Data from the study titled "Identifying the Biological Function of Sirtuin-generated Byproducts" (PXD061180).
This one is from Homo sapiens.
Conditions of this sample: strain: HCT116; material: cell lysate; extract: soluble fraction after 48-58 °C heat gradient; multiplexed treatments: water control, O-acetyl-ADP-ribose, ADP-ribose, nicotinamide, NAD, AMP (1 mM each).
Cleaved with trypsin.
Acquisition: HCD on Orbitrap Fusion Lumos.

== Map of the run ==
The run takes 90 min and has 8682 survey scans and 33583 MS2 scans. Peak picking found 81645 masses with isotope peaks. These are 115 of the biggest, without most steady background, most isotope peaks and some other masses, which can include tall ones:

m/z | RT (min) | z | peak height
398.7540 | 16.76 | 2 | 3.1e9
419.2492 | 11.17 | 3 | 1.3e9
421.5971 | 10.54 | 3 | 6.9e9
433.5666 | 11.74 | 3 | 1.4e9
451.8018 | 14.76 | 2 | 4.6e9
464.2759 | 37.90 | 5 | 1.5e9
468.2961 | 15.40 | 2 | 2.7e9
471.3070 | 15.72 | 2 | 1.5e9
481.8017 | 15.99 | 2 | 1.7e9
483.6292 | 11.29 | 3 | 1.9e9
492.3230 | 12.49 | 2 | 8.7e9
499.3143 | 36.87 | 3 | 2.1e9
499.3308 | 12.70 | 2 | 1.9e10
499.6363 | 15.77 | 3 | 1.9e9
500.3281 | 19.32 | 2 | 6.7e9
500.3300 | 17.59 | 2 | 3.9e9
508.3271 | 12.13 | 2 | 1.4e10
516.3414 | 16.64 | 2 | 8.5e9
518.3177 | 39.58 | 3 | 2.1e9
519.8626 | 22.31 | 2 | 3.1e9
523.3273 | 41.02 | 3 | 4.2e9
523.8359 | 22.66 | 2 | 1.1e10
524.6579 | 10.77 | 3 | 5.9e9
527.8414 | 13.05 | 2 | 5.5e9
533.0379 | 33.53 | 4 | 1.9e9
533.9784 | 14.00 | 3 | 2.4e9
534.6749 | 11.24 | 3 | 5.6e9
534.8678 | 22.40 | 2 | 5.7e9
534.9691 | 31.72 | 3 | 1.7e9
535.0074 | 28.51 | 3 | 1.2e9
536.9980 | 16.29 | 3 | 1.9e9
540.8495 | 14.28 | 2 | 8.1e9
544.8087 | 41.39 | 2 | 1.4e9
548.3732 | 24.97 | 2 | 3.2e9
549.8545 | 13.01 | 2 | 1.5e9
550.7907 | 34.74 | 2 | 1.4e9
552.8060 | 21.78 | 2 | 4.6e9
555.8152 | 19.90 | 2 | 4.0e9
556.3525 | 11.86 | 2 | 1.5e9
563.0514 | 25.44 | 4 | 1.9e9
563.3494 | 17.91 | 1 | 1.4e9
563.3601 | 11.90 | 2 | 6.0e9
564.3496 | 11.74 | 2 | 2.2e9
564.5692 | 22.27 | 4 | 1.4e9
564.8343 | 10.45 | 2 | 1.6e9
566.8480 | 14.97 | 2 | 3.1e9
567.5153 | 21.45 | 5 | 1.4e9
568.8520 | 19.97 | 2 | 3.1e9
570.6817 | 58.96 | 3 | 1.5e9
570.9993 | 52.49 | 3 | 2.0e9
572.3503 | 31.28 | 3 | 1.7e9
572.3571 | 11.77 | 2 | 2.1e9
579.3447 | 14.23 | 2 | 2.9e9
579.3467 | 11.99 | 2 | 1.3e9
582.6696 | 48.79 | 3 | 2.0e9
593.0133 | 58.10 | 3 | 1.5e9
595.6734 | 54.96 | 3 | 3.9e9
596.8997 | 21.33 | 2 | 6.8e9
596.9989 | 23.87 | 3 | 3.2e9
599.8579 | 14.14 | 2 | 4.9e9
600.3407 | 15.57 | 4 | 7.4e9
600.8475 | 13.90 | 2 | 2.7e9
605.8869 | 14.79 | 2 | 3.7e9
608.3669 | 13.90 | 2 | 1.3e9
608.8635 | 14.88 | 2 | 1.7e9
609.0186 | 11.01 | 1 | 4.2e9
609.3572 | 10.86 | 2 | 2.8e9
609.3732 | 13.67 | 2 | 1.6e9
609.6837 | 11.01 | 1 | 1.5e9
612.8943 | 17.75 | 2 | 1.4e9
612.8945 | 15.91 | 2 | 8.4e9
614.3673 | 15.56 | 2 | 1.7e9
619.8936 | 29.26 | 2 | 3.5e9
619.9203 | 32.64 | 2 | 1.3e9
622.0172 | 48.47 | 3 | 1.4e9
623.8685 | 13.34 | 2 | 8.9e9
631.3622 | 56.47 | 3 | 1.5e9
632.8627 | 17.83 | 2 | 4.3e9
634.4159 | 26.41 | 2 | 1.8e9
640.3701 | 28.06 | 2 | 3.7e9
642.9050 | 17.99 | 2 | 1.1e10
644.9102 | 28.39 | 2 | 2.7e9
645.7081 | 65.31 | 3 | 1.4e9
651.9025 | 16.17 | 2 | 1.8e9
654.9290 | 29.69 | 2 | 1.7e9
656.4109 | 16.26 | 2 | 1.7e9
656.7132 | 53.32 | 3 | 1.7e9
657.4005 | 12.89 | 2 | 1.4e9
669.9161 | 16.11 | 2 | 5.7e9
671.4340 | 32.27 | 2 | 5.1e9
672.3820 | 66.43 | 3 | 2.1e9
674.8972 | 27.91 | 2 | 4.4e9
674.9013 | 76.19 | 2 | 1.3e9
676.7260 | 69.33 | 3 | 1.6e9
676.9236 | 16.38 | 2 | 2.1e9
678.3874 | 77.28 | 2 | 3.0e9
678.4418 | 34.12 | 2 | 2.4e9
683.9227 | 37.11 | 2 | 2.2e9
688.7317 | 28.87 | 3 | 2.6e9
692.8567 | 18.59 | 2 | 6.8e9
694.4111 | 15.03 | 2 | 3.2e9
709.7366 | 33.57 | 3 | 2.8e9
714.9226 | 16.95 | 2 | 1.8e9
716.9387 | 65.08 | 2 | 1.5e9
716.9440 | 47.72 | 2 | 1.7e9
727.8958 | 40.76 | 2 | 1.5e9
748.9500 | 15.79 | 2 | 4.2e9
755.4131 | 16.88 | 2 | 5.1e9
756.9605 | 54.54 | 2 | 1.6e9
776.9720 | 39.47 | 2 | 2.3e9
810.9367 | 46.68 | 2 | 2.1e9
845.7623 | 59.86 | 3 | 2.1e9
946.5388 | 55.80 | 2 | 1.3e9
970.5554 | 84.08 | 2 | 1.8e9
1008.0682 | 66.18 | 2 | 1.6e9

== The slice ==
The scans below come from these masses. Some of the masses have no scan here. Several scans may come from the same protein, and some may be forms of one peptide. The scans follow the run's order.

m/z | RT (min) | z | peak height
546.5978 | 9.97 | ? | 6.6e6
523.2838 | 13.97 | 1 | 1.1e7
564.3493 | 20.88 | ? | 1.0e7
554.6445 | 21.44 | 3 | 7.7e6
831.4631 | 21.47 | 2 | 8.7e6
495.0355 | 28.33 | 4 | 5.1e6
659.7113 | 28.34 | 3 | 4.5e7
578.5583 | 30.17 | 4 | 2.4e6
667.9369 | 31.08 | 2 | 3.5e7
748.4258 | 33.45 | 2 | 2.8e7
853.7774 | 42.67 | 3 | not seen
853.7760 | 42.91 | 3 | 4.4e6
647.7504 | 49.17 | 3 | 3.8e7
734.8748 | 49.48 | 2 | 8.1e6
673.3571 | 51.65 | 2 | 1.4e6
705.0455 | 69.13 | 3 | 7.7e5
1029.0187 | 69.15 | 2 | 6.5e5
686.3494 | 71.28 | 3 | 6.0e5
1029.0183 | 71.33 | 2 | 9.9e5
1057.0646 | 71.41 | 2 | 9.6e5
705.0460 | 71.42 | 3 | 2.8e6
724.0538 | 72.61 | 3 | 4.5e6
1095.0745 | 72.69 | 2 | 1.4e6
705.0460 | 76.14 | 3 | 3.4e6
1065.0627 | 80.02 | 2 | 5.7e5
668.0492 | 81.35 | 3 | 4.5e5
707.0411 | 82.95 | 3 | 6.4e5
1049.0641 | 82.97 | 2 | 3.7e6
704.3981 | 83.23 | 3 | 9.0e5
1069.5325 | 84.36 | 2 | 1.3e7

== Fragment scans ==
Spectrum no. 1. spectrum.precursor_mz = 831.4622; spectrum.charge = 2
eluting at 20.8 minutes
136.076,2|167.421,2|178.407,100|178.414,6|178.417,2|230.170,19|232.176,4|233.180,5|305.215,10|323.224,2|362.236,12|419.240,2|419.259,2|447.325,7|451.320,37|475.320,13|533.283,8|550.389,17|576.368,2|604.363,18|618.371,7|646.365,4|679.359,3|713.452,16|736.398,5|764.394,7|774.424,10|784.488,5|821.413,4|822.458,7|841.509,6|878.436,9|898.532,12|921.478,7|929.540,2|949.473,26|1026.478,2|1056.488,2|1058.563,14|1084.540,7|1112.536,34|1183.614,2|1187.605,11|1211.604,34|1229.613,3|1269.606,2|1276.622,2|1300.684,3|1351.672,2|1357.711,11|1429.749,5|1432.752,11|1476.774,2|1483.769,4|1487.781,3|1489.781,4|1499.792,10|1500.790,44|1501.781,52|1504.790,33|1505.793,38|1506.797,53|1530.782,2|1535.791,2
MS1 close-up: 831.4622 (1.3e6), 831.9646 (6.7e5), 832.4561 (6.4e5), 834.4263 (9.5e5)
Peptide: [TMTpro]-GIEC[Carbamidomethyl]GGAYVK[TMTpro], confident
From: Calnexin (CANX, P27824)
Assignments: {"451.320": "y1+", "550.389": "y2+", "713.452": "y3+", "784.488": "y4+", "841.509": "y5+", "898.532": "y6+", "1058.563": "y7+", "1187.605": "y8+", "1300.684": "y9+", "362.236": "b1+", "475.320": "b2+", "604.363": "b3+", "764.394": "b4+", "821.413": "b5+", "878.436": "b6+", "949.473": "b7+", "1112.536": "b8+", "1211.604": "b9+", "447.325": "a2+", "576.368": "a3+", "736.398": "a4+", "921.478": "a7+", "1084.540": "a8+", "1183.614": "a9+", "822.458": "p-H2O++", "136.076": "imm Y", "305.215": "intact tag"}

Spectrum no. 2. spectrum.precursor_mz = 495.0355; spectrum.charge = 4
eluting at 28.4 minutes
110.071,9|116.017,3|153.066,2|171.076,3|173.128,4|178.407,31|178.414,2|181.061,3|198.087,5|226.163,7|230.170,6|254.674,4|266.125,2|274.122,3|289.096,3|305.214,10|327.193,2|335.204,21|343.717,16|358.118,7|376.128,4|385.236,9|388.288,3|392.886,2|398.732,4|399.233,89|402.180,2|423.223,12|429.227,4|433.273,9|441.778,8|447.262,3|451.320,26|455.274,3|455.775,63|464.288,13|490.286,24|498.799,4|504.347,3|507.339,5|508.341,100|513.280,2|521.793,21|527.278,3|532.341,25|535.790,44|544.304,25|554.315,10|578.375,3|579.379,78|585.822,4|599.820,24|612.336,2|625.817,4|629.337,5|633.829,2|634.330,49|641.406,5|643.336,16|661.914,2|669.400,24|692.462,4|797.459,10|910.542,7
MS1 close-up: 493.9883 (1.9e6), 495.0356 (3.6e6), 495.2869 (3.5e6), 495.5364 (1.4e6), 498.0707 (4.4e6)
Peptide: [TMTpro]-GAVHQLC[Carbamidomethyl]QSLAGK[TMTpro], confident
From: Dihydropteridine reductase (QDPR, P09417)
Assignments: {"451.320": "y1+", "226.163": "y1++", "508.341": "y2+", "254.674": "y2++", "579.379": "y3+", "692.462": "y4+", "433.273": "b2+", "532.341": "b3+", "669.400": "b4+", "335.204": "b4++", "797.459": "b5+", "399.233": "b5++", "910.542": "b6+", "455.775": "b6++", "535.790": "b7++", "599.820": "b8++", "643.336": "b9++", "447.262": "b6-NH3++", "527.278": "b7-NH3++", "634.330": "b9-H2O++", "504.347": "a3+", "641.406": "a4+", "266.125": "int HQ", "274.122": "int LC[Carbamidomethyl]", "289.096": "int C[Carbamidomethyl]Q", "358.118": "int C[Carbamidomethyl]QS-H2O", "376.128": "int C[Carbamidomethyl]QS", "402.180": "int QLC[Carbamidomethyl]", "110.071": "imm H", "305.214": "intact tag"}

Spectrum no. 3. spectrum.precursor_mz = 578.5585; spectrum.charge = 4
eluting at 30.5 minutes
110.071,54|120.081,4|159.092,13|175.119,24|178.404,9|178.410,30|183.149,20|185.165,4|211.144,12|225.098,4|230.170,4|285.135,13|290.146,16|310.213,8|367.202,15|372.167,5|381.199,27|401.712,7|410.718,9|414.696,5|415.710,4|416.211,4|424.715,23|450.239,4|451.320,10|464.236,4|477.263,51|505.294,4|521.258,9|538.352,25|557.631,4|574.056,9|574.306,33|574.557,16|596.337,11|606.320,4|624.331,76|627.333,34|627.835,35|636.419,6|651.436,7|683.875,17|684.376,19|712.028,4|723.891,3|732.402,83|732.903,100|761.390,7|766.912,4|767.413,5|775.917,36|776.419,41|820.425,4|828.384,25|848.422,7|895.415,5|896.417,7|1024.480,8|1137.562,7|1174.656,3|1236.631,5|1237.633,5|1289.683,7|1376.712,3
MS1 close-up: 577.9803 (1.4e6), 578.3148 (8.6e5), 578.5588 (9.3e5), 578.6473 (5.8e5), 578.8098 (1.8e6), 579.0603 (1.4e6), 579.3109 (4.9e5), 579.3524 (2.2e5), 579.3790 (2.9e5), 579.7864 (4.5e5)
Peptide: [TMTpro]-GDFHSPIVLGRPPNTEDR, confident
From: Myocyte-specific enhancer factor 2A (MEF2A, Q02078)
Assignments: {"175.119": "y1+", "290.146": "y2+", "828.384": "y7+", "414.696": "y7++", "521.258": "y9++", "627.333": "y11++", "683.875": "y12++", "732.402": "y13++", "775.917": "y14++", "477.263": "b2+", "624.331": "b3+", "761.390": "b4+", "381.199": "b4++", "848.422": "b5+", "424.715": "b5++", "1024.480": "y9-NH3+", "1137.562": "y10-NH3+", "1236.631": "y11-NH3+", "723.891": "y13-NH3++", "766.912": "y14-H2O++", "606.320": "b3-H2O+", "415.710": "b5-H2O++", "464.236": "b6-H2O++", "596.337": "a3+", "820.425": "a5+", "574.056": "p-H2O++++", "574.306": "p-NH3++++", "183.149": "int PI-CO", "211.144": "int PI", "225.098": "int HS", "285.135": "int FH", "310.213": "int PIV", "372.167": "int FHS", "636.419": "int PIVLGR", "110.071": "imm H", "120.081": "imm F", "574.557": "p-NH3++++ iso1", "627.835": "y11++ iso1", "684.376": "y12++ iso1", "732.903": "y13++ iso1", "767.413": "y14-H2O++ iso1", "776.419": "y14++ iso1", "1237.633": "y11-NH3+ iso1"}

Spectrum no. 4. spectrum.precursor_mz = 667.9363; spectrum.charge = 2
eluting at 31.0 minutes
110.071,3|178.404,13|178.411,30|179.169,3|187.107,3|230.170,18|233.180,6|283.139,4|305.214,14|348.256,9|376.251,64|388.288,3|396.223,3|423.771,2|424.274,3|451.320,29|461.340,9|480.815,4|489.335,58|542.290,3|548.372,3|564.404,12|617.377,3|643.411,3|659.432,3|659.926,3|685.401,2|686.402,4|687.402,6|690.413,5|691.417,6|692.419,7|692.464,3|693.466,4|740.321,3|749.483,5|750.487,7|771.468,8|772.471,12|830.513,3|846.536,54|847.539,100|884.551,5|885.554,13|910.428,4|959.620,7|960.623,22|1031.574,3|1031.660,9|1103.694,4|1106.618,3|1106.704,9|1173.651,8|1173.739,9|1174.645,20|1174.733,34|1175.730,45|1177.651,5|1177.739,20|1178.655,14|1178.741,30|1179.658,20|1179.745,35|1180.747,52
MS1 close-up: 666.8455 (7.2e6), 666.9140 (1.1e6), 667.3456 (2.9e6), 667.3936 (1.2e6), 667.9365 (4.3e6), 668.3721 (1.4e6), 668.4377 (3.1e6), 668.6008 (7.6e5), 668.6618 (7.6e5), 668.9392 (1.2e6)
Peptide: [TMTpro]-ALPGQLK[TMTpro], confident
From: Glutathione S-transferase P (GSTP1, P09211)
Assignments: {"451.320": "y1+", "564.404": "y2+", "692.464": "y3+", "749.483": "y4+", "846.536": "y5+", "423.771": "y5++", "959.620": "y6+", "376.251": "b1+", "489.335": "b2+", "643.411": "b4+", "771.468": "b5+", "884.551": "b6+", "348.256": "a1+", "461.340": "a2+", "283.139": "int PGQ", "396.223": "int LPGQ", "305.214": "intact tag"}

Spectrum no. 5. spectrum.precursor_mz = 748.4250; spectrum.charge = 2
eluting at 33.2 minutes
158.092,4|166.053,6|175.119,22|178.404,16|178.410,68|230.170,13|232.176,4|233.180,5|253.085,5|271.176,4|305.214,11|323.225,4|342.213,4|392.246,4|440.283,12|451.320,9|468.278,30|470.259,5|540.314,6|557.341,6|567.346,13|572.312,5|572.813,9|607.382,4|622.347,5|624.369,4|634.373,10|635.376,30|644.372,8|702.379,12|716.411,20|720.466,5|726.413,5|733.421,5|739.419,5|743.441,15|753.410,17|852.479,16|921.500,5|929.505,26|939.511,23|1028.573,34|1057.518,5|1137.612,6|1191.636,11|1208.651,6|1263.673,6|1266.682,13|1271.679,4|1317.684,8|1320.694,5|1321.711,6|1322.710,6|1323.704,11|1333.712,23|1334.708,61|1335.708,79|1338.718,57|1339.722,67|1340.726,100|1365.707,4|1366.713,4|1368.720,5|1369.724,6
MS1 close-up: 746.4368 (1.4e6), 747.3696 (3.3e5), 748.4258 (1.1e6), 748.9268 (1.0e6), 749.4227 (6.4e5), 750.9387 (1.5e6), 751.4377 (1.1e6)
Peptide: [TMTpro]-YVGEVSPTALR, confident
From: Solute carrier family 2, facilitated glucose transporter member 1 (SLC2A1, P11166)
Assignments: {"175.119": "y1+", "557.341": "y5+", "644.372": "y6+", "743.441": "y7+", "929.505": "y9+", "1028.573": "y10+", "468.278": "b1+", "567.346": "b2+", "624.369": "b3+", "753.410": "b4+", "852.479": "b5+", "939.511": "b6+", "1137.612": "b8+", "1208.651": "b9+", "158.092": "y1-NH3+", "271.176": "y2-NH3+", "342.213": "y3-NH3+", "540.314": "y5-NH3+", "726.413": "y7-NH3+", "921.500": "b6-H2O+", "440.283": "a1+", "739.419": "p-H2O++", "305.214": "intact tag"}

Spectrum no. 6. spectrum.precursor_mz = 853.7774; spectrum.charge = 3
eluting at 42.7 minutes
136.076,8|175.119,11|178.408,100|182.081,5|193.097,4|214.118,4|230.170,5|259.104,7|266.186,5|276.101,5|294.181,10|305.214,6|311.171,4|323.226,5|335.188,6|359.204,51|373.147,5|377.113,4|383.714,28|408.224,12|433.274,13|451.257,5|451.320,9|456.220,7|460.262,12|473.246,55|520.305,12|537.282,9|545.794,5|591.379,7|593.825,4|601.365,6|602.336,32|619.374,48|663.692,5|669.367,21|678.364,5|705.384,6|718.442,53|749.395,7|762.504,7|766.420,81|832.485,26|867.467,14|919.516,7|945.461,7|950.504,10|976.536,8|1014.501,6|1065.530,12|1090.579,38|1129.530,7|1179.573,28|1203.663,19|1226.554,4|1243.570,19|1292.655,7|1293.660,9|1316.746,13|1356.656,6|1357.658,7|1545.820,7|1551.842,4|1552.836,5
Peptide: [TMTpro]-QSVVNSGNLLNDM[Oxidation]TPPVNPSR, confident
From: Calnexin (CANX, P27824)
Assignments: {"175.119": "y1+", "359.204": "y3+", "473.246": "y4+", "669.367": "y6+", "335.188": "y6++", "766.420": "y7+", "383.714": "y7++", "867.467": "y8+", "1014.501": "y9+", "1129.530": "y10+", "1243.570": "y11+", "1356.656": "y12+", "433.274": "b1+", "520.305": "b2+", "619.374": "b3+", "718.442": "b4+", "832.485": "b5+", "919.516": "b6+", "976.536": "b7+", "1090.579": "b8+", "1203.663": "b9+", "1316.746": "b10+", "1545.820": "b12+", "456.220": "y4-NH3+", "749.395": "y7-NH3+", "950.504": "y9-CH4SO+", "1065.530": "y10-CH4SO+", "1179.573": "y11-CH4SO+", "1226.554": "y11-NH3+", "1292.655": "y12-CH4SO+", "601.365": "b3-H2O+", "591.379": "a3+", "214.118": "int VN", "259.104": "int NSG", "294.181": "int PPV", "311.171": "int PVN", "373.147": "int NSGN", "377.113": "int NDM[Oxidation]", "408.224": "int PPVN", "305.214": "intact tag", "1293.660": "y12-CH4SO+ iso1", "1357.658": "y12+ iso1"}

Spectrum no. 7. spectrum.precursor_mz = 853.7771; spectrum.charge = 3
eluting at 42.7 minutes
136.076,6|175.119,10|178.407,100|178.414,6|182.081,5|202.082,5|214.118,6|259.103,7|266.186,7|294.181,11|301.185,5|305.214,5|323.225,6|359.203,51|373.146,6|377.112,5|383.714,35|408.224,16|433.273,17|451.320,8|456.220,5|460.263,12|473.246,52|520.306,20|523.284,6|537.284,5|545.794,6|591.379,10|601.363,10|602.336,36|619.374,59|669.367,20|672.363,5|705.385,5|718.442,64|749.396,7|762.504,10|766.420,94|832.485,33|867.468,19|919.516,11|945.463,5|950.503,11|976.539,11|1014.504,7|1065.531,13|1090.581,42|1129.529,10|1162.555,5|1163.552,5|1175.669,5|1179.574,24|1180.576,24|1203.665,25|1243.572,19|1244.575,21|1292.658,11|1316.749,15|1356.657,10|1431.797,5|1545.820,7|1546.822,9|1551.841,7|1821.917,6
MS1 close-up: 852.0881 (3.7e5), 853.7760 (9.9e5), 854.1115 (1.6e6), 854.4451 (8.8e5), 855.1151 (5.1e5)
Same precursor as scan 6 and at about the same time. The peaks in common include that scan's y6+, y7+, y7++, y8+, y9+, y10+, y11+ and y12+.
Peptide: [TMTpro]-QSVVNSGNLLNDM[Oxidation]TPPVNPSR, confident
From: Calnexin (CANX, P27824)
Assignments: {"175.119": "y1+", "359.203": "y3+", "473.246": "y4+", "669.367": "y6+", "766.420": "y7+", "383.714": "y7++", "867.468": "y8+", "1014.504": "y9+", "1129.529": "y10+", "1243.572": "y11+", "1356.657": "y12+", "433.273": "b1+", "520.306": "b2+", "619.374": "b3+", "718.442": "b4+", "832.485": "b5+", "919.516": "b6+", "976.539": "b7+", "1090.581": "b8+", "1203.665": "b9+", "1316.749": "b10+", "1545.820": "b12+", "456.220": "y4-NH3+", "749.396": "y7-NH3+", "950.503": "y9-CH4SO+", "1065.531": "y10-CH4SO+", "1179.574": "y11-CH4SO+", "1292.658": "y12-CH4SO+", "601.363": "b3-H2O+", "591.379": "a3+", "1175.669": "a9+", "202.082": "int NS", "214.118": "int VN", "259.103": "int NSG", "294.181": "int PPV", "373.146": "int NSGN", "377.112": "int NDM[Oxidation]", "408.224": "int PPVN", "305.214": "intact tag", "1180.576": "y11-CH4SO+ iso1", "1244.575": "y11+ iso1", "1546.822": "b12+ iso1"}

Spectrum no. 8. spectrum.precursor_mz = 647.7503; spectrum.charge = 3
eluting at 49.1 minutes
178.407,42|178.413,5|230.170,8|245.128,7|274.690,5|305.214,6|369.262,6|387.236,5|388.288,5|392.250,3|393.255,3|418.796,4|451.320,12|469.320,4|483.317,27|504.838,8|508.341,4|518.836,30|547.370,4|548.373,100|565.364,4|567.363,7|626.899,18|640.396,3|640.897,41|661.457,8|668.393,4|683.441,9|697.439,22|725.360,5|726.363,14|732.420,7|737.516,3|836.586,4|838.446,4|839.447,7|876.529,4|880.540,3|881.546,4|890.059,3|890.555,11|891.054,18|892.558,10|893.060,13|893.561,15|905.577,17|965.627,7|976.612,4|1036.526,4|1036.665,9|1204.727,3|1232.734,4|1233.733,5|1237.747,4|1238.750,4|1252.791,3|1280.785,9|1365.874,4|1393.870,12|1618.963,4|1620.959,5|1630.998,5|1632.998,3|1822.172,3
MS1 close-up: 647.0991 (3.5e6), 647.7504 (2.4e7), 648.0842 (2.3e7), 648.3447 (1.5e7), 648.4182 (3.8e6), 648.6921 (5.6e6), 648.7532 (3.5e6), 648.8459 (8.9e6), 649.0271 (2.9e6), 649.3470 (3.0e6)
Peptide: [TMTpro]-K[TMTpro]VEAPFIPK[TMTpro], confident
From: cAMP-dependent protein kinase catalytic subunit alpha (PRKACA, P17612) (or a close relative)
Assignments: {"451.320": "y1+", "548.373": "y2+", "274.690": "y2++", "661.457": "y3+", "905.577": "y5+", "976.612": "y6+", "1204.727": "y8+", "737.516": "b1+", "369.262": "b1++", "836.586": "b2+", "418.796": "b2++", "965.627": "b3+", "483.317": "b3++", "1036.665": "b4+", "518.836": "b4++", "567.363": "b5++", "1280.785": "b6+", "640.897": "b6++", "1393.870": "b7+", "697.439": "b7++", "1252.791": "a6+", "1365.874": "a7+", "245.128": "int PF", "305.214": "intact tag"}

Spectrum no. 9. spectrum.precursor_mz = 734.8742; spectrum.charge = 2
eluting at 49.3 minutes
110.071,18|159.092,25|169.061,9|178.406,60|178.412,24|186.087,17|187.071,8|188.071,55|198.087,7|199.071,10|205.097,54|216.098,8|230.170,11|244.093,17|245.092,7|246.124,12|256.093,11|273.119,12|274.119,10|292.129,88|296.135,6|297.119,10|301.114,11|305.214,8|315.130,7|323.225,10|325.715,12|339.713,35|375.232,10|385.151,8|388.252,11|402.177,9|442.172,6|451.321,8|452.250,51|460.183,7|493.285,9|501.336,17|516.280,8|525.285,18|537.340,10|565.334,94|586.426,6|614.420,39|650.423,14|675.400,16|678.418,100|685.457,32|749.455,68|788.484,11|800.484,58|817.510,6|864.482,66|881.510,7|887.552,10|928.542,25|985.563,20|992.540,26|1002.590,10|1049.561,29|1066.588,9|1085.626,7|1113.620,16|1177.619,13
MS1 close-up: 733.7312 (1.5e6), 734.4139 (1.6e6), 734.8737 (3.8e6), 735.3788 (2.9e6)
Peptide: [TMTpro]-M[Oxidation]LLADQGQSW, confident
From: Glutathione S-transferase P (GSTP1, P09211)
Assignments: {"205.097": "y1+", "292.129": "y2+", "452.250": "b1+", "565.334": "b2+", "678.418": "b3+", "749.455": "b4+", "864.482": "b5+", "992.540": "b6+", "1049.561": "b7+", "1177.619": "b8+", "274.119": "y2-H2O+", "402.177": "y3-H2O+", "460.183": "y4-NH3+", "501.336": "b2-CH4SO+", "614.420": "b3-CH4SO+", "685.457": "b4-CH4SO+", "800.484": "b5-CH4SO+", "928.542": "b6-CH4SO+", "985.563": "b7-CH4SO+", "1113.620": "b8-CH4SO+", "537.340": "a2+", "650.423": "a3+", "186.087": "int QG", "187.071": "int AD", "198.087": "int QS-H2O", "216.098": "int QS", "244.093": "int DQ", "273.119": "int GQS", "301.114": "int DQG", "315.130": "int ADQ", "159.092": "imm W", "305.214": "intact tag"}

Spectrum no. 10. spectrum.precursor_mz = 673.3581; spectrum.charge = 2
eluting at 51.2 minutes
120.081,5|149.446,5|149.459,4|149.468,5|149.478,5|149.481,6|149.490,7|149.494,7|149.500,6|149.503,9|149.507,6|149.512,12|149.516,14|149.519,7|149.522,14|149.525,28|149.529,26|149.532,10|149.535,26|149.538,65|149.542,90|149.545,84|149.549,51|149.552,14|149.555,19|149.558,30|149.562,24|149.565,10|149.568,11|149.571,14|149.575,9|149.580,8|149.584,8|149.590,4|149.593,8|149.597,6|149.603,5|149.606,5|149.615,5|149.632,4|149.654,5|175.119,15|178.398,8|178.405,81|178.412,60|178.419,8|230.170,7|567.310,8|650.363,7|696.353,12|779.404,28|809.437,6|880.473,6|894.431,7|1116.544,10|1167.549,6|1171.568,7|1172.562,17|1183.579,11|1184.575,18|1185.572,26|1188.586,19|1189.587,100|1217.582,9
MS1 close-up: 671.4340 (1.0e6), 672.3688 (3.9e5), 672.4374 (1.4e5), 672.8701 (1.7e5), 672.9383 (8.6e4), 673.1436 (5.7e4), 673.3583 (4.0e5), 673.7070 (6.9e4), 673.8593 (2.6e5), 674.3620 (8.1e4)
Peptide: [TMTpro]-FDEIASGFR, fairly confident
From: Solute carrier family 2, facilitated glucose transporter member 1 (SLC2A1, P11166)
Assignments: {"175.119": "y1+", "650.363": "y6+", "779.404": "y7+", "894.431": "y8+", "567.310": "b2+", "696.353": "b3+", "809.437": "b4+", "880.473": "b5+", "120.081": "imm F"}

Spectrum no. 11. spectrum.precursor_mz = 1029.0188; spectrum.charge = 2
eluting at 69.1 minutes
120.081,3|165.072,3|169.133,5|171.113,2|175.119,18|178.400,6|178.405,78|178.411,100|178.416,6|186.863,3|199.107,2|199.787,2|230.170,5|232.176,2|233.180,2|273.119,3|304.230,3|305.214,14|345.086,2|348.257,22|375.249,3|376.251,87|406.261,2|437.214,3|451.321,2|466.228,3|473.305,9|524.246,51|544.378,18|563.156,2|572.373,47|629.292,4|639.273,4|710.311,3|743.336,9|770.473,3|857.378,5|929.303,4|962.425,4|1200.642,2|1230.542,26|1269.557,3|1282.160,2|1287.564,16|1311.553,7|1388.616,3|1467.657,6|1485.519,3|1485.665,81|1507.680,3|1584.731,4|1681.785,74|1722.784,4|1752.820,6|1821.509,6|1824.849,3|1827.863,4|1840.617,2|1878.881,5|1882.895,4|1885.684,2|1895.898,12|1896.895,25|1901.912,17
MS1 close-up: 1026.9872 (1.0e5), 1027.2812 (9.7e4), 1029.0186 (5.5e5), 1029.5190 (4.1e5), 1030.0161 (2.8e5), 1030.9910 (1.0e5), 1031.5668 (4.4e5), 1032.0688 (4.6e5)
Peptide: [TMTpro]-APVPTGE[Dehydrated]VYFADSFDR, fairly confident
From: Calnexin (CANX, P27824)
Assignments: {"175.119": "y1+", "437.214": "y3+", "524.246": "y4+", "639.273": "y5+", "710.311": "y6+", "857.378": "y7+", "1230.542": "y10+", "1287.564": "y11+", "1388.616": "y12+", "1485.665": "y13+", "743.336": "y13++", "1584.731": "y14+", "1681.785": "y15+", "376.251": "b1+", "473.305": "b2+", "572.373": "b3+", "770.473": "b5+", "273.119": "y2-NH3+", "1269.557": "y11-H2O+", "1467.657": "y13-H2O+", "348.257": "a1+", "544.378": "a3+", "171.113": "int PT-CO", "199.107": "int PT", "466.228": "int PTGE[Dehydrated]V", "629.292": "int PTGE[Dehydrated]VY", "120.081": "imm F", "305.214": "intact tag"}

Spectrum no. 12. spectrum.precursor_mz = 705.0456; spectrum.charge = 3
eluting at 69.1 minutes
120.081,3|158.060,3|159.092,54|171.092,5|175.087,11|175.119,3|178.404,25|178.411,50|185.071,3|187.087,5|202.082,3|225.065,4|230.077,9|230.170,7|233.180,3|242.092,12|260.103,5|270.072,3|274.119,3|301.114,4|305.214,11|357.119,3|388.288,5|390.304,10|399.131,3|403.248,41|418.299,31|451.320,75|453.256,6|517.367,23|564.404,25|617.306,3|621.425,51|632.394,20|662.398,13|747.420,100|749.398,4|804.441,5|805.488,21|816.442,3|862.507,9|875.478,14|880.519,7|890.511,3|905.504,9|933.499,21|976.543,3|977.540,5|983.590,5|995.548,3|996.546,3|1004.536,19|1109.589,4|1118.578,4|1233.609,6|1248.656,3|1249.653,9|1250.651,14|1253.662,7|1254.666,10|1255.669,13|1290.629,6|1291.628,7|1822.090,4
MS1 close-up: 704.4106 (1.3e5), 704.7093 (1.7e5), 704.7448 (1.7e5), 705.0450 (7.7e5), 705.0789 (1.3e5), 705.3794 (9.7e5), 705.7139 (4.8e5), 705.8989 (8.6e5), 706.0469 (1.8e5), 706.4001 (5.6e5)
Peptide: [TMTpro]-IVDDWANDGW[Oxidation]GLK[TMTpro], fairly confident
From: Calnexin (CANX, P27824)
Assignments: {"451.320": "y1+", "564.404": "y2+", "621.425": "y3+", "880.519": "y5+", "995.548": "y6+", "1109.589": "y7+", "418.299": "b1+", "517.367": "b2+", "632.394": "b3+", "747.420": "b4+", "933.499": "b5+", "1004.536": "b6+", "1118.578": "b7+", "1233.609": "b8+", "1290.629": "b9+", "805.488": "y4-H2O+", "977.540": "y6-H2O+", "390.304": "a1+", "905.504": "a5+", "976.543": "a6+", "202.082": "int ND-CO", "230.077": "int ND", "260.103": "int GW[Oxidation]", "301.114": "int AND", "159.092": "imm W", "305.214": "intact tag", "996.546": "y6+ iso1", "1291.628": "b9+ iso1"}

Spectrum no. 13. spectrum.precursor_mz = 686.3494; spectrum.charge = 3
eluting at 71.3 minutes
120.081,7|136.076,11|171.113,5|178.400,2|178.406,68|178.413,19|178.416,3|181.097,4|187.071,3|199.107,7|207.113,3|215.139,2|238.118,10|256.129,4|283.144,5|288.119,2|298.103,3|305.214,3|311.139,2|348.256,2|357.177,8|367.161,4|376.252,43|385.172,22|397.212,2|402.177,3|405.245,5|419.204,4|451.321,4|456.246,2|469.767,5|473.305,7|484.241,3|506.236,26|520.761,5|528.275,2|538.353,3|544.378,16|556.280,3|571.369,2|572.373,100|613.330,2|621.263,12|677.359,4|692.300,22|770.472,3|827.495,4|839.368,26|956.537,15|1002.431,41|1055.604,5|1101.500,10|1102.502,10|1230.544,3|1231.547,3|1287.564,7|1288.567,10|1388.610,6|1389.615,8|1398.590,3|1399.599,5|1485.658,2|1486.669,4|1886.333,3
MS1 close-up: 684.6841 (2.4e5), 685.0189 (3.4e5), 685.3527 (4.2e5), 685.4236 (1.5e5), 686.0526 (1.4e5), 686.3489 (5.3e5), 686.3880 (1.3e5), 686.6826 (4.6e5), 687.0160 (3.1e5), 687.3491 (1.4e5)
The same neutral mass as scan 11, at another charge, but 2 min later. A modification may sit on another residue here, which would move the fragments between the two sites. Shared peaks include that scan's b1+, b2+, b3+, b5+, y10+, y11+, y12+ and y13+.
Peptide: [TMTpro]-APVPTGEVYFADSFD[Dehydrated]R, fairly confident
From: Calnexin (CANX, P27824)
Assignments: {"419.204": "y3+", "506.236": "y4+", "621.263": "y5+", "311.139": "y5++", "692.300": "y6+", "839.368": "y7+", "1002.431": "y8+", "1101.500": "y9+", "1230.544": "y10+", "1287.564": "y11+", "1388.610": "y12+", "1485.658": "y13+", "376.252": "b1+", "473.305": "b2+", "572.373": "b3+", "770.472": "b5+", "827.495": "b6+", "956.537": "b7+", "1055.604": "b8+", "402.177": "y3-NH3+", "348.256": "a1+", "544.378": "a3+", "171.113": "int PT-CO", "181.097": "int PT-H2O", "187.071": "int GE", "199.107": "int PT", "238.118": "int PTG-H2O", "256.129": "int PTG", "288.119": "int TGE", "385.172": "int PTGE", "484.241": "int PTGEV", "120.081": "imm F", "136.076": "imm Y", "305.214": "intact tag", "1102.502": "y9+ iso1", "1231.547": "y10+ iso1", "1288.567": "y11+ iso1", "1389.615": "y12+ iso1", "1486.669": "y13+ iso1"}

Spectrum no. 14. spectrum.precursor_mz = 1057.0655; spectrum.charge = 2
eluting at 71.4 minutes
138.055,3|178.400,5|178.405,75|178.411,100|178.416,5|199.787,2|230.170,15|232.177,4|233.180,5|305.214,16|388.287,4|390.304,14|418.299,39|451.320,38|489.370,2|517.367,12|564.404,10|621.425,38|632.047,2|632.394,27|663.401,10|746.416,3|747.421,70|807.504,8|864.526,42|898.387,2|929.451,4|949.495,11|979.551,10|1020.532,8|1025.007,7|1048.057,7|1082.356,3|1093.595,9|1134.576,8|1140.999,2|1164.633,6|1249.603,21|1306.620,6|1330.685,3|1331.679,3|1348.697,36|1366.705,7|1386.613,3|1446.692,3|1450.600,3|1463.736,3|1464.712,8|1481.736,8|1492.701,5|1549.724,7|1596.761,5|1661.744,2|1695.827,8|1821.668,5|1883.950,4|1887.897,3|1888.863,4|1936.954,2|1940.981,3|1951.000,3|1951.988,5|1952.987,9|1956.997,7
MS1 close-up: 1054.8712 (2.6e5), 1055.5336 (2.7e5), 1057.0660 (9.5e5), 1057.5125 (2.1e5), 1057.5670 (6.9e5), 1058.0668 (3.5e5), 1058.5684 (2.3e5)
Same neutral mass as scan 12, in a different charge state, but 2 min later. A modification may sit on another residue here, which would move the fragments between the two sites. Recurring here: scan 12's b1+, b2+, b3+, b4+, y1+, y2+ and y3+.
Peptide: [TMTpro]-IVDDW[Oxidation]ANDGWGLK[TMTpro], fairly confident
From: Calnexin (CANX, P27824)
Assignments: {"451.320": "y1+", "564.404": "y2+", "621.425": "y3+", "807.504": "y4+", "864.526": "y5+", "979.551": "y6+", "1093.595": "y7+", "1164.633": "y8+", "1366.705": "y9+", "1481.736": "y10+", "1596.761": "y11+", "1695.827": "y12+", "418.299": "b1+", "517.367": "b2+", "632.394": "b3+", "747.421": "b4+", "949.495": "b5+", "1020.532": "b6+", "1134.576": "b7+", "1249.603": "b8+", "1306.620": "b9+", "1492.701": "b10+", "1549.724": "b11+", "1348.697": "y9-H2O+", "1463.736": "y10-H2O+", "1464.712": "y10-NH3+", "390.304": "a1+", "489.370": "a2+", "1048.057": "p-H2O++", "305.214": "intact tag"}

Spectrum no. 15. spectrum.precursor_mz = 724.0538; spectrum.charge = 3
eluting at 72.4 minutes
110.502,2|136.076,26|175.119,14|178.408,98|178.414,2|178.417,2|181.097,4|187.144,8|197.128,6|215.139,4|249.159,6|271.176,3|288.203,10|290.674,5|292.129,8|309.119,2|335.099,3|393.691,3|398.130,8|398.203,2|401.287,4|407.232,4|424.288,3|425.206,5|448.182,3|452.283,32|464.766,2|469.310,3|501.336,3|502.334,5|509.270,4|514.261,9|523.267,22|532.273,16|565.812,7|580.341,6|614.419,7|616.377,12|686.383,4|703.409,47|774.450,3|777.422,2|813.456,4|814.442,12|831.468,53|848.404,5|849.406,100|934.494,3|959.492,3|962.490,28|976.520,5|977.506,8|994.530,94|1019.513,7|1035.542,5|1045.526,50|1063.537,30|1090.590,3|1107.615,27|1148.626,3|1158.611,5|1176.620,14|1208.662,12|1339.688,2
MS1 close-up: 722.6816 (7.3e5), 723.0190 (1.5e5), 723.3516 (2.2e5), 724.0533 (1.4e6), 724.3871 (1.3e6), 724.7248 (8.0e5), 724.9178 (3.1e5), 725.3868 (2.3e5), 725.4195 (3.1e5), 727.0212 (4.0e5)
Peptide: [TMTpro]-FQDGD[Dehydrated]LTLYQSNTILR, tentative; [TMTpro]-FQD[Dehydrated]GDLTLYQSNTILR, tentative
Positional isomers that this scan does not fully resolve.
From: Glutathione S-transferase P (GSTP1, P09211)
Assignments (best match): {"175.119": "y1+", "288.203": "y2+", "401.287": "y3+", "502.334": "y4+", "616.377": "y5+", "703.409": "y6+", "831.468": "y7+", "994.530": "y8+", "1107.615": "y9+", "1208.662": "y10+", "452.283": "b1+", "580.341": "b2+", "849.406": "b5+", "962.490": "b6+", "1063.537": "b7+", "1176.620": "b8+", "1339.688": "b9+", "271.176": "y2-NH3+", "686.383": "y6-NH3+", "813.456": "y7-H2O+", "814.442": "y7-NH3+", "407.232": "y7-H2O++", "976.520": "y8-H2O+", "977.506": "y8-NH3+", "1090.590": "y9-NH3+", "1045.526": "b7-H2O+", "1158.611": "b8-H2O+", "424.288": "a1+", "934.494": "a6+", "1035.542": "a7+", "1148.626": "a8+", "187.144": "int LT-CO", "197.128": "int LT-H2O", "215.139": "int LT", "292.129": "int YQ", "398.130": "int QDGD[Dehydrated]", "136.076": "imm Y"}

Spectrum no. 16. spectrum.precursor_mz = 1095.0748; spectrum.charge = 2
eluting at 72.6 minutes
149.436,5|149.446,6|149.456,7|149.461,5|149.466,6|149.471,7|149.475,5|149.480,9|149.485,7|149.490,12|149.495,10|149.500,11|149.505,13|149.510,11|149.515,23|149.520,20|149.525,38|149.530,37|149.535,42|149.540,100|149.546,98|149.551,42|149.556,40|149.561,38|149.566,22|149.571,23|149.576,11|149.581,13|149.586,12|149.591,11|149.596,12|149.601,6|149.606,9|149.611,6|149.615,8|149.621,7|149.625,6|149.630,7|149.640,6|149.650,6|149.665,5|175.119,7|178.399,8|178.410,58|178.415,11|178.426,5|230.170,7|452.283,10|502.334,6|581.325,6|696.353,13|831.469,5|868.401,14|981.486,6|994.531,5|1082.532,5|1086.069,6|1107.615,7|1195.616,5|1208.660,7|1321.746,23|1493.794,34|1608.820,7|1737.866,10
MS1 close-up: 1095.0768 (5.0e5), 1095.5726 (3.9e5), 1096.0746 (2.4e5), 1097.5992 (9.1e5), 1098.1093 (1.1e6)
Peptide: [TMTpro]-FQ[Deamidated]DGDLTLYQSNTILR, confident
From: Glutathione S-transferase P (GSTP1, P09211)
Assignments: {"175.119": "y1+", "502.334": "y4+", "831.469": "y7+", "994.531": "y8+", "1107.615": "y9+", "1208.660": "y10+", "1321.746": "y11+", "1493.794": "y13+", "1608.820": "y14+", "1737.866": "y15+", "452.283": "b1+", "581.325": "b2+", "696.353": "b3+", "868.401": "b5+", "981.486": "b6+", "1082.532": "b7+", "1195.616": "b8+", "1086.069": "p-H2O++"}

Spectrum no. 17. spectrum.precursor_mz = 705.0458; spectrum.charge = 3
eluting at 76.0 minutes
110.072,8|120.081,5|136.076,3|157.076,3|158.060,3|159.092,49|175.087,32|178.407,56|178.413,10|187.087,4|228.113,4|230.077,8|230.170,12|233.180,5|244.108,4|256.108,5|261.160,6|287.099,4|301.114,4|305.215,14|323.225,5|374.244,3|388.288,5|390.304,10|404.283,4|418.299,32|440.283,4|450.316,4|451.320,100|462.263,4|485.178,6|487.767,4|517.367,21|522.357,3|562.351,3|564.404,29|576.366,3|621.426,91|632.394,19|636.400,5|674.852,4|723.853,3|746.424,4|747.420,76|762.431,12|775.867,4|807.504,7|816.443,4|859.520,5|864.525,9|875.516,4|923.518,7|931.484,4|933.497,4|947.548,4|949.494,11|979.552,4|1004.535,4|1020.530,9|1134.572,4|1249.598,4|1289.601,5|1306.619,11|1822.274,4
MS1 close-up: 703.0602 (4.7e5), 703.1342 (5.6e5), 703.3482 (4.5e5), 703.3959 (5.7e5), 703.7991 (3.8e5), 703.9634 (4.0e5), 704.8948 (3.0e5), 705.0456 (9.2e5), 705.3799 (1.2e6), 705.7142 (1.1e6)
Same precursor as scan 12, but 7 min later. A modification may sit on another residue here, which would move the fragments between the two sites. The peaks in common include that scan's b1+, b2+, b3+, b4+, y1+, y2+ and y3+.
Peptide: [TMTpro]-IVDDW[Oxidation]ANDGWGLK[TMTpro], leaning
From: Calnexin (CANX, P27824), if the peptide is right
Assignments: {"451.320": "y1+", "564.404": "y2+", "621.426": "y3+", "807.504": "y4+", "864.525": "y5+", "979.552": "y6+", "418.299": "b1+", "517.367": "b2+", "632.394": "b3+", "747.420": "b4+", "949.494": "b5+", "1020.530": "b6+", "1134.572": "b7+", "1249.598": "b8+", "1306.619": "b9+", "674.852": "y9-H2O++", "931.484": "b5-H2O+", "1289.601": "b9-NH3+", "390.304": "a1+", "230.077": "int ND", "244.108": "int GW", "287.099": "int NDG", "301.114": "int AND", "159.092": "imm W", "305.215": "intact tag"}

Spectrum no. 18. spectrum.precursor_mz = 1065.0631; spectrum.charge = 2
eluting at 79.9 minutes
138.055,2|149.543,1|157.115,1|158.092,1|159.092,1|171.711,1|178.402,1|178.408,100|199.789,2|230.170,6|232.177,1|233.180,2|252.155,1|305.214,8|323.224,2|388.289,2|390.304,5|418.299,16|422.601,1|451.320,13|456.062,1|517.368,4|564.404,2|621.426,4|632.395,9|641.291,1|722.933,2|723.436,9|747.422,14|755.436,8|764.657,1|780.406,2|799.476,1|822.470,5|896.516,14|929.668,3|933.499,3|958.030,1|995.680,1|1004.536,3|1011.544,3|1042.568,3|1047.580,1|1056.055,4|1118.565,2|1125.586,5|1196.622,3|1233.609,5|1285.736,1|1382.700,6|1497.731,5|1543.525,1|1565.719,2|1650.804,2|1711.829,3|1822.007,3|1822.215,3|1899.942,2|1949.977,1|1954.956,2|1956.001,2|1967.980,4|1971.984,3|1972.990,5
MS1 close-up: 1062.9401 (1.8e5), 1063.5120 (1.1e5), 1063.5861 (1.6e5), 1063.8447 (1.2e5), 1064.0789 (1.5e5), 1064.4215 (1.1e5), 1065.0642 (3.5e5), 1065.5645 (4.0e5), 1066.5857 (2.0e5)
Compared with scan 14, this peptide measures about 16.00 Da heavier. Recurring here: scan 14's b1+, b2+, b3+, b4+, y1+, y2+ and y3+. Shifted by that mass: that scan's b11+ to 1565.719, y9+ to 1382.700, y10+ to 1497.731, y12+ to 1711.829.
Peptide: [TMTpro]-IVDDWANDGW[Dioxidation]GLK[TMTpro], fairly confident
From: Calnexin (CANX, P27824)
Assignments: {"451.320": "y1+", "564.404": "y2+", "621.426": "y3+", "896.516": "y5+", "1011.544": "y6+", "1125.586": "y7+", "1196.622": "y8+", "1382.700": "y9+", "1497.731": "y10+", "1711.829": "y12+", "418.299": "b1+", "517.368": "b2+", "632.395": "b3+", "747.422": "b4+", "933.499": "b5+", "1004.536": "b6+", "1233.609": "b8+", "1565.719": "b11+", "822.470": "y4-NH3+", "390.304": "a1+", "1056.055": "p-H2O++", "159.092": "imm W", "305.214": "intact tag"}

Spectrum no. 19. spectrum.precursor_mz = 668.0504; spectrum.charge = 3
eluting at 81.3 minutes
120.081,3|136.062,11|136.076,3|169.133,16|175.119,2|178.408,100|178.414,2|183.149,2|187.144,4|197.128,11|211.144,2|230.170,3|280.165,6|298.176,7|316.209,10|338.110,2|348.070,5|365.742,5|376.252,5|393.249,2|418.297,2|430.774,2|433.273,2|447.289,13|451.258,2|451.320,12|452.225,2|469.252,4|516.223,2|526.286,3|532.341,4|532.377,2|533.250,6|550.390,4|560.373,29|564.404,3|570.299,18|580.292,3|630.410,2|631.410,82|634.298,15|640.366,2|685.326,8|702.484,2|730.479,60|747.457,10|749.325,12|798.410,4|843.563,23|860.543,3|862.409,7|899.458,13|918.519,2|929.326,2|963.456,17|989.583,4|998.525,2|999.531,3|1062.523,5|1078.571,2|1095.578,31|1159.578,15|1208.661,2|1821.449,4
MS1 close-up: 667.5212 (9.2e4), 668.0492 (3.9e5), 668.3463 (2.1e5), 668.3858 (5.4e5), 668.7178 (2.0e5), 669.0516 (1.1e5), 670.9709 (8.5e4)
Peptide: [TMTpro]-AAIAVLPVTLDTPM[Oxidation]NR, confident
From: Dihydropteridine reductase (QDPR, P09417)
Assignments: {"175.119": "y1+", "533.250": "y4+", "634.298": "y5+", "749.325": "y6+", "862.409": "y7+", "963.456": "y8+", "1062.523": "y9+", "1159.578": "y10+", "580.292": "y10++", "376.252": "b1+", "447.289": "b2+", "560.373": "b3+", "631.410": "b4+", "730.479": "b5+", "843.563": "b6+", "469.252": "y4-CH4SO+", "516.223": "y4-NH3+", "570.299": "y5-CH4SO+", "685.326": "y6-CH4SO+", "798.410": "y7-CH4SO+", "899.458": "y8-CH4SO+", "998.525": "y9-CH4SO+", "1095.578": "y10-CH4SO+", "1208.661": "y11-CH4SO+", "532.377": "a3+", "702.484": "a5+", "169.133": "int PV-CO", "183.149": "int LP-CO", "197.128": "int PV", "211.144": "int LP", "280.165": "int PVT-H2O", "298.176": "int PVT", "526.286": "int PVTLD", "999.531": "y9-CH4SO+ iso1"}

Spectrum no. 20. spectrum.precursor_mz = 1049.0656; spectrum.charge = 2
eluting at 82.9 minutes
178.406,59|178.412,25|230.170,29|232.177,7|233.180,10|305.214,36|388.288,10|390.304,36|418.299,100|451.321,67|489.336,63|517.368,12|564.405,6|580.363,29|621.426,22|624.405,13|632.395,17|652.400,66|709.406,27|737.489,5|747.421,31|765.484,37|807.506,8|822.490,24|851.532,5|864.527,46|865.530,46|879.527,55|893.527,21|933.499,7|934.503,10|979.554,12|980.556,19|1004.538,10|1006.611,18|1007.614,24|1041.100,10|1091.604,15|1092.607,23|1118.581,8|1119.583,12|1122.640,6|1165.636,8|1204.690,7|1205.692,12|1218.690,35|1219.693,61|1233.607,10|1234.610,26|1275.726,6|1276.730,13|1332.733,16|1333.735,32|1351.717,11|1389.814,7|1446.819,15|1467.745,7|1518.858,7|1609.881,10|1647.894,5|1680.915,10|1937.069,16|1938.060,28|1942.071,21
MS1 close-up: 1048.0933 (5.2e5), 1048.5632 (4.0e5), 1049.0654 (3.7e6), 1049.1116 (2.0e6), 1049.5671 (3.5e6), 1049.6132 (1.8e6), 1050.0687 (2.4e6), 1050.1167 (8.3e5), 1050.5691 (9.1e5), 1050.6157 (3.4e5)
Compared with scan 12, this peptide measures about 16.00 Da lighter. Recurring here: that scan's b4+, b5+, b6+, b7+, b8+, y1+, y2+ and y3+. Moved by the same mass: scan 12's y5+ to 864.527, y6+ to 979.554.
Peptide: [TMTpro]-IVDDWANDGWGLK[TMTpro], confident
From: Calnexin (CANX, P27824)
Assignments: {"451.321": "y1+", "564.405": "y2+", "621.426": "y3+", "807.506": "y4+", "864.527": "y5+", "979.554": "y6+", "418.299": "b1+", "517.368": "b2+", "632.395": "b3+", "747.421": "b4+", "933.499": "b5+", "1004.538": "b6+", "1118.581": "b7+", "1233.607": "b8+", "390.304": "a1+", "305.214": "intact tag", "865.530": "y5+ iso1"}
Looks chimeric with: [TMTpro]-LAYINPDLALEEK[TMTpro]/2 at m/z 1049.11, with b2+ 489.336, y2+ 580.363, b3+ 652.400, y3+ 709.406, b4+ 765.484, y4+ 822.490, b5+ 879.527, y5+ 893.527, y6+ 1006.611, b7+ 1091.604, b8+ 1204.690, y8+ 1218.690, b9+ 1275.726, y9+ 1332.733

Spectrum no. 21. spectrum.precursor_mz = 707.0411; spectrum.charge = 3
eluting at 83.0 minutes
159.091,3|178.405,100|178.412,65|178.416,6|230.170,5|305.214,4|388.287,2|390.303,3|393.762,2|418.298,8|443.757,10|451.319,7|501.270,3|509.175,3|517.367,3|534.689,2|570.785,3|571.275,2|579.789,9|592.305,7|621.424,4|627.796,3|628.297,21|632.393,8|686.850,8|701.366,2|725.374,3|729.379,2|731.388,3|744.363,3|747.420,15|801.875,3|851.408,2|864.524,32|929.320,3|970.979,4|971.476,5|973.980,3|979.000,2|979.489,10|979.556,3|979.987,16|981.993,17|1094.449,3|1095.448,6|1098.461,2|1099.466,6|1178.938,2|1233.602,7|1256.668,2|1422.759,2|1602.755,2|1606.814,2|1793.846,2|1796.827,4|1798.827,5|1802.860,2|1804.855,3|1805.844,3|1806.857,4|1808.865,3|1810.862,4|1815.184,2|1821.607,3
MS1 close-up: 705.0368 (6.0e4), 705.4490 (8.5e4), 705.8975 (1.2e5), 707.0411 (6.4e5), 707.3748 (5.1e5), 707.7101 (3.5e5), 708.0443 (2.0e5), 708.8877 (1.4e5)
Relative to scan 20, this peptide measures about 21.98 Da heavier. The peaks in common include that scan's b1+, b2+, b3+, b4+, y1+, y3+ and y5+.
Peptide: [TMTpro]-IVDDWANDGWGLK[TMTpro] plus a sodium ion in place of a proton (+21.982 Da), site not determined, fairly confident
From: Calnexin (CANX, P27824)
Assignments: {"451.319": "y1+", "621.424": "y3+", "864.524": "y5+", "501.270": "y6++", "686.850": "y9++", "744.363": "y10++", "1602.755": "y11+", "801.875": "y11++", "851.408": "y12++", "418.298": "b1+", "517.367": "b2+", "632.393": "b3+", "747.420": "b4+", "390.303": "a1+", "701.366": "p-NH3+++", "509.175": "int WAND[Cation:Na]", "159.091": "imm W", "305.214": "intact tag"}

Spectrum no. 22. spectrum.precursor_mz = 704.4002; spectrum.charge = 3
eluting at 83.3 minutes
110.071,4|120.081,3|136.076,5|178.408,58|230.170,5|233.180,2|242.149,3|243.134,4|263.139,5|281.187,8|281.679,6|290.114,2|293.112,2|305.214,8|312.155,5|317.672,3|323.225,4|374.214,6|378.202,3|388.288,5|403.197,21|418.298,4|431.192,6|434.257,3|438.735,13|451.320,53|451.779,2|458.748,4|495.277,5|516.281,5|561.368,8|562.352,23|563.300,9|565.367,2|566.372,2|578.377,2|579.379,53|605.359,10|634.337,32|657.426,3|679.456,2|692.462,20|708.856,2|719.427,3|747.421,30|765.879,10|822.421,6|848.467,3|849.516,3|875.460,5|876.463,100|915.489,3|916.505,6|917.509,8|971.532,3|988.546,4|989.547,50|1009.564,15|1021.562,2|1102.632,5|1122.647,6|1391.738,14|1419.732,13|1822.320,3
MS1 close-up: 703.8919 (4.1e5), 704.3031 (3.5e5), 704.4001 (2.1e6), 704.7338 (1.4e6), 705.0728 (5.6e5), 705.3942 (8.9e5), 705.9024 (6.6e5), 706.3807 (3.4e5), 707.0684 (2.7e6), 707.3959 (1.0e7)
Peptide: [TMTpro]-EEALELIN[Ammonia-loss]GYIQK[TMTpro], leaning
From: Peptidyl-prolyl cis-trans isomerase NIMA-interacting 1 (PIN1, Q13526), if the peptide is right
Assignments: {"451.320": "y1+", "579.379": "y2+", "692.462": "y3+", "1009.564": "y6+", "1122.647": "y7+", "434.257": "b1+", "563.300": "b2+", "634.337": "b3+", "747.421": "b4+", "876.463": "b5+", "989.547": "b6+", "1102.632": "b7+", "1419.732": "b10+", "561.368": "y2-H2O+", "562.352": "y2-NH3+", "281.679": "y2-NH3++", "971.532": "b6-H2O+", "719.427": "a4+", "848.467": "a5+", "1391.738": "a10+", "242.149": "int IQ", "243.134": "int LE", "431.192": "int IN[Ammonia-loss]GY", "136.076": "imm Y", "305.214": "intact tag"}

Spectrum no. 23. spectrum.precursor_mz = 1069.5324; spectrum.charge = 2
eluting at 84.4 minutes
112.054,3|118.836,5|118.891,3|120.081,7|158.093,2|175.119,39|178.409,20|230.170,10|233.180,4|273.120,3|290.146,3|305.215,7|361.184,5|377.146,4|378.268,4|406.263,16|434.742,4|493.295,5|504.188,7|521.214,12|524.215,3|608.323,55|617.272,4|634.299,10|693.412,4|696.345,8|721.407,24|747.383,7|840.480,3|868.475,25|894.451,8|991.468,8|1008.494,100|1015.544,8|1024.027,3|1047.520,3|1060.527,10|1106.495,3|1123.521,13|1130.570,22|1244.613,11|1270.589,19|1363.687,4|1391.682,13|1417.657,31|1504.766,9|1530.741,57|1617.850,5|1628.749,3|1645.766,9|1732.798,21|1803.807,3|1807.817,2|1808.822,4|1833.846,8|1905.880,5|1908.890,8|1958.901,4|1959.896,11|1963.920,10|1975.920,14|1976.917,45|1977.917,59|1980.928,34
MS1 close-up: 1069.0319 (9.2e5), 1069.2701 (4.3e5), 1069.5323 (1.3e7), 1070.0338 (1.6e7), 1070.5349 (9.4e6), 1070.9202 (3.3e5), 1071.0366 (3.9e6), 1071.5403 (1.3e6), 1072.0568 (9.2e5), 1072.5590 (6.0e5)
Peptide: [TMTpro]-TSDIFFDNFIIC[Carbamidomethyl]ADR, confident
From: Calnexin (CANX, P27824)
Assignments: {"175.119": "y1+", "290.146": "y2+", "361.184": "y3+", "521.214": "y4+", "634.299": "y5+", "747.383": "y6+", "894.451": "y7+", "1008.494": "y8+", "1123.521": "y9+", "1270.589": "y10+", "1417.657": "y11+", "1530.741": "y12+", "1645.766": "y13+", "1732.798": "y14+", "406.263": "b1+", "493.295": "b2+", "608.323": "b3+", "721.407": "b4+", "868.475": "b5+", "1015.544": "b6+", "1130.570": "b7+", "1244.613": "b8+", "1391.682": "b9+", "1504.766": "b10+", "1617.850": "b11+", "158.093": "y1-NH3+", "273.120": "y2-NH3+", "504.188": "y4-NH3+", "617.272": "y5-NH3+", "991.468": "y8-NH3+", "1106.495": "y9-NH3+", "1628.749": "y13-NH3+", "378.268": "a1+", "693.412": "a4+", "840.480": "a5+", "1363.687": "a9+", "1060.527": "p-H2O++", "377.146": "int FDN", "524.215": "int FFDN", "120.081": "imm F", "305.215": "intact tag"}

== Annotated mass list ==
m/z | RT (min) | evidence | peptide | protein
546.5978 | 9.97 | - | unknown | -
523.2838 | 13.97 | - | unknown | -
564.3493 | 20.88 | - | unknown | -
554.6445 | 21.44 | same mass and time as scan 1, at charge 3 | [TMTpro]-GIEC[Carbamidomethyl]GGAYVK[TMTpro] | CANX
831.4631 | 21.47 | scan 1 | [TMTpro]-GIEC[Carbamidomethyl]GGAYVK[TMTpro] | CANX
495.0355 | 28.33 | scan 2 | [TMTpro]-GAVHQLC[Carbamidomethyl]QSLAGK[TMTpro] | QDPR
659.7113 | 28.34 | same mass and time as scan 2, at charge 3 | [TMTpro]-GAVHQLC[Carbamidomethyl]QSLAGK[TMTpro] | QDPR
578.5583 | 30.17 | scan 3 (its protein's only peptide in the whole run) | [TMTpro]-GDFHSPIVLGRPPNTEDR | MEF2A (rests on one peptide)
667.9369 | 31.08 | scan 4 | [TMTpro]-ALPGQLK[TMTpro] | GSTP1
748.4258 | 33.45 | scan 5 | [TMTpro]-YVGEVSPTALR | SLC2A1
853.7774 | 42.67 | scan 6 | [TMTpro]-QSVVNSGNLLNDM[Oxidation]TPPVNPSR | CANX
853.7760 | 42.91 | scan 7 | [TMTpro]-QSVVNSGNLLNDM[Oxidation]TPPVNPSR | CANX
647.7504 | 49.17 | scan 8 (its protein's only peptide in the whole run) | [TMTpro]-K[TMTpro]VEAPFIPK[TMTpro] | PRKACA (or a close relative) (rests on one peptide)
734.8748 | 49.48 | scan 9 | [TMTpro]-M[Oxidation]LLADQGQSW | GSTP1
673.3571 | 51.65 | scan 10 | [TMTpro]-FDEIASGFR | SLC2A1
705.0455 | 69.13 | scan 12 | [TMTpro]-IVDDWANDGW[Oxidation]GLK[TMTpro] | CANX
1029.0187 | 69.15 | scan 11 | [TMTpro]-APVPTGE[Dehydrated]VYFADSFDR | CANX
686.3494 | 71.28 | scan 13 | [TMTpro]-APVPTGEVYFADSFD[Dehydrated]R | CANX
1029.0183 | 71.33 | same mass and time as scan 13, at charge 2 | [TMTpro]-APVPTGEVYFADSFD[Dehydrated]R | CANX
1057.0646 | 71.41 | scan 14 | [TMTpro]-IVDDW[Oxidation]ANDGWGLK[TMTpro] | CANX
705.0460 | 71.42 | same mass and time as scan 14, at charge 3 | [TMTpro]-IVDDW[Oxidation]ANDGWGLK[TMTpro] | CANX
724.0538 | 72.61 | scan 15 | [TMTpro]-FQDGD[Dehydrated]LTLYQSNTILR (site uncertain) | GSTP1
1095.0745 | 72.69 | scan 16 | [TMTpro]-FQ[Deamidated]DGDLTLYQSNTILR | GSTP1
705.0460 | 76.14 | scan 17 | [TMTpro]-IVDDW[Oxidation]ANDGWGLK[TMTpro] (uncertain) | CANX, if the peptide is right
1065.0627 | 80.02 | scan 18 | [TMTpro]-IVDDWANDGW[Dioxidation]GLK[TMTpro] | CANX
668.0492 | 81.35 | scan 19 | [TMTpro]-AAIAVLPVTLDTPM[Oxidation]NR | QDPR
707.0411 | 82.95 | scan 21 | [TMTpro]-IVDDWANDGWGLK[TMTpro] plus a sodium ion in place of a proton (+21.982 Da), site not determined | CANX
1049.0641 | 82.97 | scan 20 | [TMTpro]-IVDDWANDGWGLK[TMTpro] | CANX
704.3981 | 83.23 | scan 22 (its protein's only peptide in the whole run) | [TMTpro]-EEALELIN[Ammonia-loss]GYIQK[TMTpro] (uncertain) | PIN1, if the peptide is right (rests on one peptide)
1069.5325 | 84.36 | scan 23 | [TMTpro]-TSDIFFDNFIIC[Carbamidomethyl]ADR | CANX

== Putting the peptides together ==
- Scans 1, 6, 7, 11, 12, 13, 14, 18, 20, 21 and 23: 5 peptides of Calnexin (CANX, P27824). These scans cover residues 62-77, 157-166, 254-274, 430-444 and 446-458 of its 592 residues. Scan 17 may belong here too.
- Scans 2 and 19: 2 peptides of Dihydropteridine reductase (QDPR, P09417). These scans cover residues 155-167 and 176-191 of its 244 residues.
- Scans 4, 9, 15 and 16: 3 peptides of Glutathione S-transferase P (GSTP1, P09211). These scans cover residues 20-29, 56-71 and 122-128 of its 210 residues.
- Scans 5 and 10: 2 peptides of Solute carrier family 2, facilitated glucose transporter member 1 (SLC2A1, P11166). These scans cover residues 143-153 and 460-468 of its 492 residues.